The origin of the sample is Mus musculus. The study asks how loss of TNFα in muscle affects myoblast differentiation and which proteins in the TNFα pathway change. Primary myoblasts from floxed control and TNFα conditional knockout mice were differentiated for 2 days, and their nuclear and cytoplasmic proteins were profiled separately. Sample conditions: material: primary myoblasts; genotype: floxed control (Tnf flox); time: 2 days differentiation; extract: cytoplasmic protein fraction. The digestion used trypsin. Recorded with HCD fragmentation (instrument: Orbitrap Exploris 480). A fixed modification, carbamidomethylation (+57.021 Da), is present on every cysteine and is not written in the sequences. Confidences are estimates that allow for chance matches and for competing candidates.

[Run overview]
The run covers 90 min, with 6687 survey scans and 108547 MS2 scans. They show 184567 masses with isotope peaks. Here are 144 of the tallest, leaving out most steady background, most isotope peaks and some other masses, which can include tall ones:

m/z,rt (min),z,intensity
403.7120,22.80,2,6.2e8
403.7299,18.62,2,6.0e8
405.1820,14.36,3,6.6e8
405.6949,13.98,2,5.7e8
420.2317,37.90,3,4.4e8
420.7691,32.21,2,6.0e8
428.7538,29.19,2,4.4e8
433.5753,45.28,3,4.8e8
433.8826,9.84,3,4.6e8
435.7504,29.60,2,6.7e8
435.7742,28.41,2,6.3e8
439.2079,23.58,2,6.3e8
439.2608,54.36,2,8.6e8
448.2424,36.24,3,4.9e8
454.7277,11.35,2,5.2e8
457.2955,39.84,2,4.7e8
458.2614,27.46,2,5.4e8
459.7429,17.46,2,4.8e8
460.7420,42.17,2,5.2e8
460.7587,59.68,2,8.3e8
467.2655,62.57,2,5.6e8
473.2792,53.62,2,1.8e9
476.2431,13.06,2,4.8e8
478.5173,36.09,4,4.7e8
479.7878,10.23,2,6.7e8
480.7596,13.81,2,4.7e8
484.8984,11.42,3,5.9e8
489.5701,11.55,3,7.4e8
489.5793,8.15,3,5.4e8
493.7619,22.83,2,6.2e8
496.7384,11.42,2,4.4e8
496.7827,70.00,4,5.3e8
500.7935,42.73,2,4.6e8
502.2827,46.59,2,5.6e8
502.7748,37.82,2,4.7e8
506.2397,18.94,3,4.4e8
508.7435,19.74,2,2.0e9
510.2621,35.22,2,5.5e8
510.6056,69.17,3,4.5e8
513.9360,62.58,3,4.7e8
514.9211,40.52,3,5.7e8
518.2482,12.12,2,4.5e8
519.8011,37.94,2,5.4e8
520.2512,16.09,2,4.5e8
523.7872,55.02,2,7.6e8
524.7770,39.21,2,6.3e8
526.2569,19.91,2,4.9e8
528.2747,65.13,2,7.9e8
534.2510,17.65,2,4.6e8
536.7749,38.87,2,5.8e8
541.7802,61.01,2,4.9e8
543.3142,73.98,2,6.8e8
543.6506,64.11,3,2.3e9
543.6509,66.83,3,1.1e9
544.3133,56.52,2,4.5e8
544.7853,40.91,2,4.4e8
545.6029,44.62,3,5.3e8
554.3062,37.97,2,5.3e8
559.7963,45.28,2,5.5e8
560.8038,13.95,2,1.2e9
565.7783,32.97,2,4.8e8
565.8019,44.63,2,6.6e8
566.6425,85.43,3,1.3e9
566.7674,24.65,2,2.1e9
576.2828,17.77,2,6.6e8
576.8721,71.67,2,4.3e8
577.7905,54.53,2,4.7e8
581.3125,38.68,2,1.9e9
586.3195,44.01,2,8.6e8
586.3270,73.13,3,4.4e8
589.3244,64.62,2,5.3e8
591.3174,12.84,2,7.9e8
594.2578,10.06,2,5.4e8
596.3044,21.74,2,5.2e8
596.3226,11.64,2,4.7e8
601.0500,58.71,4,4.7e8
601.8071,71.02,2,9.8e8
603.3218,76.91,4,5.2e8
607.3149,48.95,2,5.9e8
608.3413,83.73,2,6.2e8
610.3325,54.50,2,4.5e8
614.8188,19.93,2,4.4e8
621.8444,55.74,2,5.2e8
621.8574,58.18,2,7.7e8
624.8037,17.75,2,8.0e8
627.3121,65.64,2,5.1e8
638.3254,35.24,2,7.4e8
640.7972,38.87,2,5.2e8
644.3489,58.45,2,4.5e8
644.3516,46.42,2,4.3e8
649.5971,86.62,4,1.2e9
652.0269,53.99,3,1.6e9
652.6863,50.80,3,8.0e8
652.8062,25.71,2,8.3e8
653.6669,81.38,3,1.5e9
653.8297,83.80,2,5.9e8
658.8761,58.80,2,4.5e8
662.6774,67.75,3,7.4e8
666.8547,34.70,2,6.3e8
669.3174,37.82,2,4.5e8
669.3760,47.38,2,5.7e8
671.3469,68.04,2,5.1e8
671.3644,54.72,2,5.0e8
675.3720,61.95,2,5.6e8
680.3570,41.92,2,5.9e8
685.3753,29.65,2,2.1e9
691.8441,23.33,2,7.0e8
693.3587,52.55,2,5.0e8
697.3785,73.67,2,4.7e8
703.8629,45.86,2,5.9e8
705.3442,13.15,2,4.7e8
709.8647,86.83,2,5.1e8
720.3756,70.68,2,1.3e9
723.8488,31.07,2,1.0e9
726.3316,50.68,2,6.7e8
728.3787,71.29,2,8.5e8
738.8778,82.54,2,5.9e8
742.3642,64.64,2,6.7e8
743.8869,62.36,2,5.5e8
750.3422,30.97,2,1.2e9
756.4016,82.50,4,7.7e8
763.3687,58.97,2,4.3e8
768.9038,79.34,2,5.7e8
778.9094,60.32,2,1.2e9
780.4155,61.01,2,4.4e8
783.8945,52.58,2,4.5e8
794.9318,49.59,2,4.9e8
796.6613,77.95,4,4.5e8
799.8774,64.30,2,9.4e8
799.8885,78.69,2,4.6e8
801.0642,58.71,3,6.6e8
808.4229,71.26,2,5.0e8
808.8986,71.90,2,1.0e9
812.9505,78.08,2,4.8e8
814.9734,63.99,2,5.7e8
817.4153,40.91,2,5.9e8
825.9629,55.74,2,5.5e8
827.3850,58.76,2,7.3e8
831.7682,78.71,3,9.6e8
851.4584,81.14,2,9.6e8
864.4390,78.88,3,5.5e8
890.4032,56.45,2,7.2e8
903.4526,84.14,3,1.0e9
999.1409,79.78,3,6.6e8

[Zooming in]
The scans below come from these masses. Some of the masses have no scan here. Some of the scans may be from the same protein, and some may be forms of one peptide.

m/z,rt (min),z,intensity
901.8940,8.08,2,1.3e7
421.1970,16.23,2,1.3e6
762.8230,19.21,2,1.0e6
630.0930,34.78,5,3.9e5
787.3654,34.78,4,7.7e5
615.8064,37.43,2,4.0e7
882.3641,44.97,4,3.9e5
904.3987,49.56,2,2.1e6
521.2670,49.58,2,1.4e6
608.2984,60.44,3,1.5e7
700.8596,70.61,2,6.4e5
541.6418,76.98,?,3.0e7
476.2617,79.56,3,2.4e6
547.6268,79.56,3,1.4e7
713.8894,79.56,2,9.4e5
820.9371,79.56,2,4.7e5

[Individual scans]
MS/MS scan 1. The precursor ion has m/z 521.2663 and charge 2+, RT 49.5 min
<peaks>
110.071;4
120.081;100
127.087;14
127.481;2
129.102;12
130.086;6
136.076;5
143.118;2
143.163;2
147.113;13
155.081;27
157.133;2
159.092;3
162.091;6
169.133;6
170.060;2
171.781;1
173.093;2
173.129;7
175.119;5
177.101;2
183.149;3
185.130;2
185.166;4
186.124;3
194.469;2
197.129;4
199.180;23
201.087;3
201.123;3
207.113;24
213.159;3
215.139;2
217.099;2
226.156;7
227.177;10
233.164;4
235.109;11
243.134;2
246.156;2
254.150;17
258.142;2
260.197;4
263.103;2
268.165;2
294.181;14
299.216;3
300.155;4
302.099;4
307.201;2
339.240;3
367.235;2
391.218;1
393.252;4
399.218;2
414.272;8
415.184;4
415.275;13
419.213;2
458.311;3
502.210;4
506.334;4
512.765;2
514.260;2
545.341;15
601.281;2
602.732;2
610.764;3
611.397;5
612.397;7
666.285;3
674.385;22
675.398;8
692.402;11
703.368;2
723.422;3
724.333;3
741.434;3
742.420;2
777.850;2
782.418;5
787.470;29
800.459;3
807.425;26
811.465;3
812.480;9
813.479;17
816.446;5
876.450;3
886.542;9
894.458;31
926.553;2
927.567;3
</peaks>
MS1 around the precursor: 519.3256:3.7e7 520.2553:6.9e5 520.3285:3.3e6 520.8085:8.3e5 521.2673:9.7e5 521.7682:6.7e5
Rank 1: FSDGELVFK
Confidence: confident
Assignments:
120.081	imm. F
129.102	y1-H2O
130.086	y1-NH3
147.113	y1
207.113	a2
217.099	b2-H2O
235.109	b2
294.181	y2
300.155	GEL internal
302.099	DGE internal
393.252	y3
415.184	DGEL internal
506.334	y4
674.385	y6-H2O
692.402	y6
807.425	y7
876.450	y8-H2O
894.458	y8

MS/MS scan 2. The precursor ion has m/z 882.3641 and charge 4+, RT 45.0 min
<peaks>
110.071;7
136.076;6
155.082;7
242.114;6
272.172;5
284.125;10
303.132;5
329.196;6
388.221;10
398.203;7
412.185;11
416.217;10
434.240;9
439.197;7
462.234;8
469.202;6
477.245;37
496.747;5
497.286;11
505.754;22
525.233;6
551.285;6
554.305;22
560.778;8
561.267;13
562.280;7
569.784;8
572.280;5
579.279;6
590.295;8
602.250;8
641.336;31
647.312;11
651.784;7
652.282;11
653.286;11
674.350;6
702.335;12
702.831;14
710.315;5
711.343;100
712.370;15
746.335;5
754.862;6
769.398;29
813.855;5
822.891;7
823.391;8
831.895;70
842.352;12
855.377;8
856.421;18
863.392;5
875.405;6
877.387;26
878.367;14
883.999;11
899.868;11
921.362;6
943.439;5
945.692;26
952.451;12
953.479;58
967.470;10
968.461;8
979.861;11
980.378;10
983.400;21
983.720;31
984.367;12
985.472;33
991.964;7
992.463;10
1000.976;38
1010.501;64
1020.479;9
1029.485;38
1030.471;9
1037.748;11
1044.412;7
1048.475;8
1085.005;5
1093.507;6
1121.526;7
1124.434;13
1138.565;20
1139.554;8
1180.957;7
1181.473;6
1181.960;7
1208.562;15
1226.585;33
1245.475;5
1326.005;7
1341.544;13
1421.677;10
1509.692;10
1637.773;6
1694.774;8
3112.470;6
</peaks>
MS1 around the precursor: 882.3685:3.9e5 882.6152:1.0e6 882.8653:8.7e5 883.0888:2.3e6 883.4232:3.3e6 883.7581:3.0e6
Rank 1: TGSGLYLGQCELCECN(+0.98)GHSDLCHPETGACSR
Confidence: probable
Assignments:
110.071	imm. H
136.076	imm. Y
303.132	b4
388.221	a5
398.203	b5-H2O
416.217	b5
439.197	y8^2
551.285	a6
561.267	b6-H2O
579.279	b6
674.350	b7-H2O
813.855	y14^2
842.352	y15^2
877.387	y8
883.999	y22^3
899.868	y16^2
945.692	y24^3
979.861	y17^2
983.400	y25^3
1037.748	y26^3
1044.412	y18^2
1124.434	y19^2
1180.957	y20^2
1245.475	y21^2

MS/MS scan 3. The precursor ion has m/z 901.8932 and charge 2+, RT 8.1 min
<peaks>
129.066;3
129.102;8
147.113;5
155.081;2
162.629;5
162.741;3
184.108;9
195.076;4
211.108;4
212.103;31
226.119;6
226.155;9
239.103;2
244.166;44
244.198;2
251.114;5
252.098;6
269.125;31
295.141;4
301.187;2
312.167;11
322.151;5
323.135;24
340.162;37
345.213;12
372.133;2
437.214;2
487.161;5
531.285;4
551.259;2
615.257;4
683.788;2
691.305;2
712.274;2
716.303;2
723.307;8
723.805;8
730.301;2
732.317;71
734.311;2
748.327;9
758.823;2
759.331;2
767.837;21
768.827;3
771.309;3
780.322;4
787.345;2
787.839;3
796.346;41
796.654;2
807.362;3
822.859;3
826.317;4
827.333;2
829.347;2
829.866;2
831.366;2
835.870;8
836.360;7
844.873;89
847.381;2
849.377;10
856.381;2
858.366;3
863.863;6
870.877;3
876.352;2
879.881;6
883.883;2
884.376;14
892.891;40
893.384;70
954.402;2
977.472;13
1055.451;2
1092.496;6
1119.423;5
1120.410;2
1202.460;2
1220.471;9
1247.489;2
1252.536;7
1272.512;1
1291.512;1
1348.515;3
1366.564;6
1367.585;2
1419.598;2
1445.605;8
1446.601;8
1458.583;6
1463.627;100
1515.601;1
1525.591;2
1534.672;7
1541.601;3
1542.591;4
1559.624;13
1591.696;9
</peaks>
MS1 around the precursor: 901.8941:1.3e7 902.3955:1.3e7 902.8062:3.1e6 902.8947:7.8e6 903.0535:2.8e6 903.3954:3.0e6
Rank 1: NPGAPNCDKTGCGETPK
Confidence: confident
Assignments:
129.066	GA internal
129.102	y1-H2O
147.113	y1
155.081	PG internal
184.108	a2
195.076	b2-NH3
212.103	b2
226.119	PGA internal
226.155	y2-H2O
244.166	y2
251.114	b3-H2O
252.098	b3-NH3
269.125	b3
312.167	a4
322.151	b4-H2O
323.135	b4-NH3
340.162	b4
345.213	y3
372.133	PNC internal
437.214	b5
487.161	PNCD internal
551.259	b6
615.257	PNCDK internal
683.788	y12^2
691.305	y6
716.303	PNCDKT internal
723.307	y13-H2O^2
723.805	y13-NH3^2
732.317	y13^2
748.327	y7
758.823	y14-H2O^2
759.331	y14-H2O^2 M+1
767.837	y14^2
771.309	b15-H2O^2
780.322	b15^2
787.345	y15-H2O^2
787.839	y15-NH3^2
796.346	y15^2
826.317	b8
831.366	y8-H2O
835.870	y16-H2O^2
836.360	y16-NH3^2
844.873	y16^2
849.377	y8
892.891	precursor-H2O^2
893.384	precursor-NH3^2
954.402	b9
977.472	y9
1055.451	b10
1092.496	y10
1252.536	y11
1272.512	b12
1366.564	y12
1445.605	y13-H2O
1446.601	y13-NH3
1458.583	b14
1463.627	y13
1534.672	y14
1541.601	b15-H2O
1542.591	b15-NH3
1559.624	b15
1591.696	y15

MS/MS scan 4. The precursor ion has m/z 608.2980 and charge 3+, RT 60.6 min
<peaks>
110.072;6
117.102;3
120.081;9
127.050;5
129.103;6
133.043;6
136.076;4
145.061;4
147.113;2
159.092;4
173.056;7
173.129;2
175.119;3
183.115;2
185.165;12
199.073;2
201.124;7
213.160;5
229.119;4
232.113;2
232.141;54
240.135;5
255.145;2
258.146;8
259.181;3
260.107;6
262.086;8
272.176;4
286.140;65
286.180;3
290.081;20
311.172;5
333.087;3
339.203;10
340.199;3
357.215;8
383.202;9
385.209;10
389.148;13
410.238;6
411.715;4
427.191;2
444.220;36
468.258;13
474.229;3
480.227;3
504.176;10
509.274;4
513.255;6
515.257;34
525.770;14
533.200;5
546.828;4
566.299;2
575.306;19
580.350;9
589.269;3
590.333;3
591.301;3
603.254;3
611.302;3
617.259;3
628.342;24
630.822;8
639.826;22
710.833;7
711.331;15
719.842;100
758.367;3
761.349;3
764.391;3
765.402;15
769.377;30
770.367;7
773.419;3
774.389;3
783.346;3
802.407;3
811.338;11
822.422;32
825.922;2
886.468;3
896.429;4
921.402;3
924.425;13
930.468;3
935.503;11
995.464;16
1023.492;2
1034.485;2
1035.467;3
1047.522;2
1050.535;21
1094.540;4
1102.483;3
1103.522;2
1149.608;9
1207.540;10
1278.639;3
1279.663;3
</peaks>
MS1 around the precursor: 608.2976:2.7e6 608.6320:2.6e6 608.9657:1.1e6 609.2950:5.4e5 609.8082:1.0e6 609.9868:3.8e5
Rank 1: GDLVCEVDLGHLAPDGR
Confidence: confident
Assignments:
110.072	imm. H
133.043	imm. C(cam)
145.061	a2
173.056	b2
175.119	y1
185.165	LV-CO internal
201.124	DL-CO internal
213.160	LV internal
229.119	DL internal
232.113	VC-CO internal
232.141	y2
258.146	a3
260.107	VC internal
262.086	CE-CO internal
286.140	b3
290.081	CE internal
357.215	a4
383.202	y7^2
385.209	b4
389.148	VCE internal
411.715	y8^2
427.191	y4-NH3
444.220	y4
468.258	y9^2
504.176	CEVD internal
513.255	y14^3
515.257	y5
525.770	y10^2
566.299	y11-H2O^2
575.306	y11^2
589.269	b11-H2O^2
628.342	y6
630.822	y12-H2O^2
639.826	y12^2
710.833	y13-H2O^2
711.331	y13-NH3^2
719.842	y13^2
765.402	y7
769.377	y14^2
822.422	y8
825.922	y15^2
935.503	y9
1050.535	y10
1149.608	y11
1278.639	y12

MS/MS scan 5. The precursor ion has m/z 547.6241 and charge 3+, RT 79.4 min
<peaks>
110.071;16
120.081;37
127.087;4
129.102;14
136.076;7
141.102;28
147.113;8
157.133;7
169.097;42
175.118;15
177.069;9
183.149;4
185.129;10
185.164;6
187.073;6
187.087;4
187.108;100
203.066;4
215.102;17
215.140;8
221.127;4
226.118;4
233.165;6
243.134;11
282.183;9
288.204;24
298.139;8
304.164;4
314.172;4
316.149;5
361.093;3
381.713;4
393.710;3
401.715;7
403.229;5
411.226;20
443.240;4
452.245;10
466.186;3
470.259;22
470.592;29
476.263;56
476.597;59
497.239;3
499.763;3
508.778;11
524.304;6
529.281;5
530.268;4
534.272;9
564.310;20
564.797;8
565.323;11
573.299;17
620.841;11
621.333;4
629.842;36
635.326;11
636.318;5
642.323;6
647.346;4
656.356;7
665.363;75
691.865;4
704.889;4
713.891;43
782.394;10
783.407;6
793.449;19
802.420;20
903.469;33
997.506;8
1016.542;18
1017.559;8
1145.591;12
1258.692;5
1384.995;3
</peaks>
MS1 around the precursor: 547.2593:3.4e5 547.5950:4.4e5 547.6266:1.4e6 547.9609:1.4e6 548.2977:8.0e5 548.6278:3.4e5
Rank 1: DVPALEITHTFLER
Confidence: probable
Assignments:
110.071	imm. H
120.081	imm. F
141.102	PA-CO internal
157.133	AL-CO internal
169.097	PA internal
175.118	y1
185.129	AL internal
187.108	a2
215.102	b2
215.140	IT internal
243.134	LE internal
282.183	PAL internal
304.164	y2
314.172	ALE internal
401.715	y6^2
411.226	PALE internal
443.240	y7-H2O^2
452.245	y7^2
476.263	y12^3
476.597	y12^3 M+1
508.778	y8^2
524.304	PALEI internal
530.268	b10-H2O^2
564.310	y4
564.797	y9-NH3^2
573.299	y9^2
620.841	y10-H2O^2
621.333	y10-NH3^2
629.842	y10^2
647.346	y5-H2O
656.356	y11-H2O^2
665.363	y5
704.889	y12-H2O^2
713.891	y12^2
802.420	y6
903.469	y7
1016.542	y8
1145.591	y9
1258.692	y10

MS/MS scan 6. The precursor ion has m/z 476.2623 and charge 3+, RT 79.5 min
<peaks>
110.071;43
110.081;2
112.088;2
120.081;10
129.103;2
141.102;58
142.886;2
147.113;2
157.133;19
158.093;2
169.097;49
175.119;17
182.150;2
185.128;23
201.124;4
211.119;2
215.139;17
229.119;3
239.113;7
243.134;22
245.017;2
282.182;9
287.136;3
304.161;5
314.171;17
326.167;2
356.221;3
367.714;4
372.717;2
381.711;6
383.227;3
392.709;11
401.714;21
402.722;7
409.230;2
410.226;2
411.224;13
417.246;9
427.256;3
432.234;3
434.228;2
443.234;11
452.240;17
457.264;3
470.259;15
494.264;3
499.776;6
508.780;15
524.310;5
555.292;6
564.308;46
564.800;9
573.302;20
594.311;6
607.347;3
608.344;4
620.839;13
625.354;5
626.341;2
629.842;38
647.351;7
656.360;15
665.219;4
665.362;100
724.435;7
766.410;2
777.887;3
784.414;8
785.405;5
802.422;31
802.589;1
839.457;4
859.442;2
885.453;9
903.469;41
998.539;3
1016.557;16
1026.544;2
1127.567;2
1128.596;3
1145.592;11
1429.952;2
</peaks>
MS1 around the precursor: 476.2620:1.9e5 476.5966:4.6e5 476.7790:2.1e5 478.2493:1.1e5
Relative to scan 5, this peptide measures about 214.09 Da lighter. The two peak together, so the shorter may have broken off the longer in the ion source. Shared peaks include that scan's y6^2, y7, y7^2, y8, y8^2, y9, y9^2 and y10^2.
Rank 1: PALEITHTFLER
Confidence: confident
Assignments:
110.071	imm. H
112.088	imm. R-NH3
120.081	imm. F
141.102	a2
157.133	AL-CO internal
158.093	y1-NH3
169.097	b2
175.119	y1
185.128	AL internal
211.119	TH-CO internal
215.139	IT internal
239.113	TH internal
243.134	LE internal
282.182	b3
287.136	y2-NH3
304.161	y2
314.171	ALE internal
356.221	LEI internal
381.711	b7^2
383.227	a4
392.709	y6-H2O^2
401.714	y6^2
411.224	b4
417.246	y3
427.256	ALEI internal
432.234	b8^2
443.234	y7-H2O^2
452.240	y7^2
457.264	LEIT internal
470.259	precursor-H2O^3
499.776	y8-H2O^2
508.780	y8^2
524.310	b5
564.308	y4
573.302	y9^2
607.347	b6-H2O
620.839	y10-H2O^2
625.354	b6
629.842	y10^2
647.351	y5-H2O
656.360	y11-H2O^2
665.362	y5
784.414	y6-H2O
802.422	y6
885.453	y7-H2O
903.469	y7
998.539	y8-H2O
1016.557	y8
1145.592	y9

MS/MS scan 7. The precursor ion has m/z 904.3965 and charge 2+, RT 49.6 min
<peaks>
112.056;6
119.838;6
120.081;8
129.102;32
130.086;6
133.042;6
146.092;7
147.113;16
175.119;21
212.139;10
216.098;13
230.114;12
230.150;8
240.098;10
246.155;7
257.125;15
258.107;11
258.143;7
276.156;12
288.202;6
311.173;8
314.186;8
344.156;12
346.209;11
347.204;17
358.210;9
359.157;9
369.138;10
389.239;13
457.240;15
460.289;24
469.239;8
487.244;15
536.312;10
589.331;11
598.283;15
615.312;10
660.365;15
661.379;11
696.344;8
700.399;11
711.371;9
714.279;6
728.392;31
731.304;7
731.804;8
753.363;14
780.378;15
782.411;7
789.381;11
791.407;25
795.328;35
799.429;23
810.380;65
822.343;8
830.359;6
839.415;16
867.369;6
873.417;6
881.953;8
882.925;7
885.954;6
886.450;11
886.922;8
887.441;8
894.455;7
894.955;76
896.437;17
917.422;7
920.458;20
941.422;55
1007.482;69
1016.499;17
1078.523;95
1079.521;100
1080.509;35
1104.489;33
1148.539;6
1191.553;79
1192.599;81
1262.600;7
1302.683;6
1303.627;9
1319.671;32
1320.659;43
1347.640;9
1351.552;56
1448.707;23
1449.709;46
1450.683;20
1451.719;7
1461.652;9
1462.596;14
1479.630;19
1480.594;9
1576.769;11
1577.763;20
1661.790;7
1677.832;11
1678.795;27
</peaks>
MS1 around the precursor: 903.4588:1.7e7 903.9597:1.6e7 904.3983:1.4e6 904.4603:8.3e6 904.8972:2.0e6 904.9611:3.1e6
Rank 1: LSQQCSYMGGCFLEK
Confidence: confident
Assignments:
120.081	imm. F
129.102	y1-H2O
130.086	y1-NH3
133.042	imm. C(cam)
147.113	y1
258.143	y2-H2O
276.156	y2
311.173	b3-H2O
344.156	SQQ internal
389.239	y3
457.240	b4
536.312	y4
696.344	y5
731.304	y12-H2O^2
731.804	y12-NH3^2
753.363	y6
795.328	y13-H2O^2
810.380	y7
867.369	b7
941.422	y8
1104.489	y9
1351.552	y11
1462.596	y12-NH3
1479.630	y12

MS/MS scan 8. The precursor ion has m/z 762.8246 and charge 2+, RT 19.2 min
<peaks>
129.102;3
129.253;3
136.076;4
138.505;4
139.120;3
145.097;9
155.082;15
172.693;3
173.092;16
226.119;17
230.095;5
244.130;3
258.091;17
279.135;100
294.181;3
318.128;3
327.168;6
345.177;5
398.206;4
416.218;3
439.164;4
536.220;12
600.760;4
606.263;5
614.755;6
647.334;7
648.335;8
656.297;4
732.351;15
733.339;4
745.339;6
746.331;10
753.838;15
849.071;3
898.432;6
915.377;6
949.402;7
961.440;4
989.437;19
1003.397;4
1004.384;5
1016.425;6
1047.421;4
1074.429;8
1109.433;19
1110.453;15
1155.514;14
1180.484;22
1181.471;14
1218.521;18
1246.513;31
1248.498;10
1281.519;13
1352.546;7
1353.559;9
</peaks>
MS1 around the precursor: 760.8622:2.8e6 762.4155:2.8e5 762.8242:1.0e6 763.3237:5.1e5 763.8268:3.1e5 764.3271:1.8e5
Rank 1: ATATACRPCPCPY
Confidence: confident
Assignments:
136.076	imm. Y
145.097	a2
155.082	b2-H2O
173.092	b2
226.119	b3-H2O
230.095	PC-CO internal
244.130	b3
258.091	PC internal
279.135	y2
327.168	b4-H2O
345.177	b4
398.206	b5-H2O
416.218	b5
439.164	y3
536.220	y4
614.755	b11-H2O^2
732.351	b7
949.402	y7
961.440	a9
989.437	b9
1109.433	y8
1180.484	y9
1218.521	a11
1246.513	b11
1281.519	y10
1352.546	y11
1353.559	y11 M+1

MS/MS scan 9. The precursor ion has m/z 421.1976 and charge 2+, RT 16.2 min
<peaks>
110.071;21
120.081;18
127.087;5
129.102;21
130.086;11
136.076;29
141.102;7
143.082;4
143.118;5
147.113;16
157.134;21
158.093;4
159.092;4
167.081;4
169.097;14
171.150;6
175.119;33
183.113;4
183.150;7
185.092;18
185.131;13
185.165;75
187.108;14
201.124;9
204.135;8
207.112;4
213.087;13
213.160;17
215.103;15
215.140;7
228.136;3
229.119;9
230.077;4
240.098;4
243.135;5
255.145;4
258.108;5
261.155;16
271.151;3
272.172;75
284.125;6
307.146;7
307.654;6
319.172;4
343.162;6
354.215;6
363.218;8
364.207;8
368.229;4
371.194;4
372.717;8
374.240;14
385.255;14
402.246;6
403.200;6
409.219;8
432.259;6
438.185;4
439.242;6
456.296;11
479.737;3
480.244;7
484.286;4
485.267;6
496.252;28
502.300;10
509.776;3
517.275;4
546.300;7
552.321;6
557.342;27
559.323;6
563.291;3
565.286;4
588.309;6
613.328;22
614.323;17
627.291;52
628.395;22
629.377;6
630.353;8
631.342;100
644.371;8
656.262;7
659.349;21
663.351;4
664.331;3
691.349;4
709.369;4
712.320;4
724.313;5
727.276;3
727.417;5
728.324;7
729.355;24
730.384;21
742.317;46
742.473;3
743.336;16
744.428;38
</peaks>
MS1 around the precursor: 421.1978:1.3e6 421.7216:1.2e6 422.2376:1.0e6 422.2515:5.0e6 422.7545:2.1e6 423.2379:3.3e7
Rank 1: VDMSYAR
Confidence: confident
Assignments:
136.076	imm. Y
158.093	y1-NH3
175.119	y1
187.108	a2
215.103	b2
409.219	y3
496.252	y4
627.291	y5
724.313	y6-H2O
742.317	y6

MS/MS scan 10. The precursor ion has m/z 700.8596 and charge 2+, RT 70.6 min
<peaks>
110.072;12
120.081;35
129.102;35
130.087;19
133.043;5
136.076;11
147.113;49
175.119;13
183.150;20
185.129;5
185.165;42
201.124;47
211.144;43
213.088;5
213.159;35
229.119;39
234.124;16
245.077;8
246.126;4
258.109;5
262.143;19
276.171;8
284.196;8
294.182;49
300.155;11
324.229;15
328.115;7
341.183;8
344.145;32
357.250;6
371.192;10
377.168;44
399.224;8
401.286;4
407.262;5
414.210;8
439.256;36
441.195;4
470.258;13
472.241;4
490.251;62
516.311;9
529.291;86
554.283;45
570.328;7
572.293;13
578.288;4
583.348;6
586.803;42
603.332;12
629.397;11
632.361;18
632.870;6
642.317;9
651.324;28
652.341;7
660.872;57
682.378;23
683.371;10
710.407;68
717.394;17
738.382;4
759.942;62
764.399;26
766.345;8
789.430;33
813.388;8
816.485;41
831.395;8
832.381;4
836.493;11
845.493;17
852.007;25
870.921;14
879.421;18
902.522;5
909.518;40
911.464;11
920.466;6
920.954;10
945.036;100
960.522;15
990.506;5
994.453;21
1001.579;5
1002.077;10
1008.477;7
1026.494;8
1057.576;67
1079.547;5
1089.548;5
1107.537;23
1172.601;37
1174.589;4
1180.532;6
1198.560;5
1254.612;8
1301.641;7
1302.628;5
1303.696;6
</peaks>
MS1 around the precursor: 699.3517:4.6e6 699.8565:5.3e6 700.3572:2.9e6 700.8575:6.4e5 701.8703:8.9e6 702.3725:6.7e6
Rank 1: VEDPDKFYIFK
Confidence: confident
Assignments:
120.081	imm. F
129.102	y1-H2O
130.087	y1-NH3
136.076	imm. Y
147.113	y1
201.124	a2
229.119	b2
276.171	y2-H2O
294.182	y2
328.115	DPD internal
341.183	PDK internal
344.145	b3
407.262	y3
441.195	b4
529.291	y8^2
570.328	y4
578.288	y9-NH3^2
586.803	y9^2
642.317	y10-H2O^2
651.324	y10^2
717.394	y5
764.399	PDKFYI internal
831.395	b7
845.493	y6
960.522	y7
994.453	b8
1057.576	y8
1079.547	a9
1107.537	b9
1172.601	y9
1254.612	b10
1301.641	y10

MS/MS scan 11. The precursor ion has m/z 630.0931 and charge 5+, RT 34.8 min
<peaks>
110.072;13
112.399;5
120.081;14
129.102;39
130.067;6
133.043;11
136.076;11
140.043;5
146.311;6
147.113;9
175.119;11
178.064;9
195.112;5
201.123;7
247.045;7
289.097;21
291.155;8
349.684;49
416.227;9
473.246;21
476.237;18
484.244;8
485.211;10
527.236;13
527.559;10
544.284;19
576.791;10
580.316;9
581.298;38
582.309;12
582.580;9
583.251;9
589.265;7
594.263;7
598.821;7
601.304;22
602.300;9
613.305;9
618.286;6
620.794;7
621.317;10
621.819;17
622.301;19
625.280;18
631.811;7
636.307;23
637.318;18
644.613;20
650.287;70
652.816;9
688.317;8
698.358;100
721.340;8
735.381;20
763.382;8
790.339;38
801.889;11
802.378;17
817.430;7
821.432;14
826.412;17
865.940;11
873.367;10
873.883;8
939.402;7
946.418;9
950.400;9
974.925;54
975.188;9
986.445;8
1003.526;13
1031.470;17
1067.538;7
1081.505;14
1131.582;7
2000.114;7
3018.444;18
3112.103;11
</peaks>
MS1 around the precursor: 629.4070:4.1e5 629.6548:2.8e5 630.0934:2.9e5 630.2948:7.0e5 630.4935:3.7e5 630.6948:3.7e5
Rank 1: RLGESCDHLHVCDPSQGLVCQPGAGPSGR
Confidence: probable
Assignments:
110.072	imm. H
133.043	imm. C(cam)
175.119	y1
289.097	CQ internal
349.684	y8^2
416.227	y4
473.246	y5
485.211	y10-NH3^2
527.236	b13^3
544.284	y6
594.263	b10-H2O^2
601.304	y7
650.287	b17^3
652.816	b11^2
698.358	y8
790.339	b13^2
826.412	y9
873.367	b15-H2O^2
873.883	b15-NH3^2
946.418	b16^2
974.925	b17^2
986.445	y10
1031.470	b18^2

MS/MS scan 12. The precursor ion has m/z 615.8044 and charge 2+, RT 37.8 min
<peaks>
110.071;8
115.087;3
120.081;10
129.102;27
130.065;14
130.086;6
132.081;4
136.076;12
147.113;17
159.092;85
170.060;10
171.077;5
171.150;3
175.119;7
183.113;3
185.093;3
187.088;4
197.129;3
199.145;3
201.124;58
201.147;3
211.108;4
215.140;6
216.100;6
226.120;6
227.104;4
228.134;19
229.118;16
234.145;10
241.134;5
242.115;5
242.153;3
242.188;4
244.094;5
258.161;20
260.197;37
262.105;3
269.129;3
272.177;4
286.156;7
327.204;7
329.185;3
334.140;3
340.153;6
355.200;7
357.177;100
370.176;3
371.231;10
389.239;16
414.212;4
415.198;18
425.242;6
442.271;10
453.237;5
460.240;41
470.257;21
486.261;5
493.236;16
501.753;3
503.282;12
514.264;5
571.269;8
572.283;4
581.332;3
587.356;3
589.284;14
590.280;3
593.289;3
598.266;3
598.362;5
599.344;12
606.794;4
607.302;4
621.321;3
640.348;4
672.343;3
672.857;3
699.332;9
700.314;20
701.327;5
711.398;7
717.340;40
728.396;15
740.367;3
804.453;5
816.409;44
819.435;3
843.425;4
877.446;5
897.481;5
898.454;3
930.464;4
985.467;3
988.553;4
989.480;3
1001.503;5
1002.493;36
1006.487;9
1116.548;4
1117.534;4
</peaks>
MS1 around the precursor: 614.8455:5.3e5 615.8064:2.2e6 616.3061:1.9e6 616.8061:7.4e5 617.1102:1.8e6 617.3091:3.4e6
Rank 1: DIWVQEPESK
Confidence: confident
Assignments:
129.102	y1-H2O
130.086	y1-NH3
147.113	y1
159.092	imm. W
201.124	a2
211.108	b2-H2O
227.104	EP internal
228.134	VQ internal
229.118	b2
234.145	y2
258.161	WV-CO internal
286.156	WV internal
357.177	VQE internal
414.212	WVQ internal
415.198	b3
460.240	y4
493.236	y8-NH3^2
501.753	y8^2
514.264	b4
571.269	y5-H2O
589.284	y5
606.794	precursor-H2O^2
699.332	y6-H2O
700.314	y6-NH3
717.340	y6
816.409	y7
985.467	y8-NH3
1002.493	y8

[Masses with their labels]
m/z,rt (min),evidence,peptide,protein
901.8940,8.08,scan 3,NPGAPNCDKTGCGETPK,Srl
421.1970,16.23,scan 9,VDMSYAR,Ptgr3
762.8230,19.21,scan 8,ATATACRPCPCPY,Hspg2
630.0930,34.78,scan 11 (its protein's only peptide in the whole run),RLGESCDHLHVCDPSQGLVCQPGAGPSGR,Ccn5 (rests on one peptide)
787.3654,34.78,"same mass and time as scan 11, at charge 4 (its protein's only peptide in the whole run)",RLGESCDHLHVCDPSQGLVCQPGAGPSGR,Ccn5 (rests on one peptide)
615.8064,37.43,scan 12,DIWVQEPESK,Maoa
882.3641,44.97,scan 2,TGSGLYLGQCELCECN(+0.98)GHSDLCHPETGACSR,Hspg2
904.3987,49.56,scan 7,LSQQCSYMGGCFLEK,Srl
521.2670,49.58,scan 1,FSDGELVFK,Srl
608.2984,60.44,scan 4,GDLVCEVDLGHLAPDGR,Ptgr3
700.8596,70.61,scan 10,VEDPDKFYIFK,Srl
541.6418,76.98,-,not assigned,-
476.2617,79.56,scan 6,PALEITHTFLER,Maoa
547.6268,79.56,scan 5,DVPALEITHTFLER,Maoa
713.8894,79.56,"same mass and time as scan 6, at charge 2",PALEITHTFLER,Maoa
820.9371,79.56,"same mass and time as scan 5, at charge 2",DVPALEITHTFLER,Maoa

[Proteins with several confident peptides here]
- Scans 1, 3, 7 and 10: 4 peptides of Sarcalumenin (Srl, Q7TQ48). These scans cover residues 360-368, 371-381, 415-429 and 450-466 of its 472 residues.
- Scans 2 and 8: 2 peptides of Basement membrane-specific heparan sulfate proteoglycan core protein (Hspg2, E9PZ16). These scans cover residues 806-818 and 1551-1581 of its 4383 residues.
- Scans 4 and 9: 2 peptides of Prostaglandin reductase-3 (Ptgr3, Q8BGC4). These scans cover residues 13-19 and 326-342 of its 377 residues.
- Scans 5, 6 and 12: 3 peptides of Amine oxidase [flavin-containing] A (Maoa, Q64133). These scans cover residues 470-493 of its 526 residues.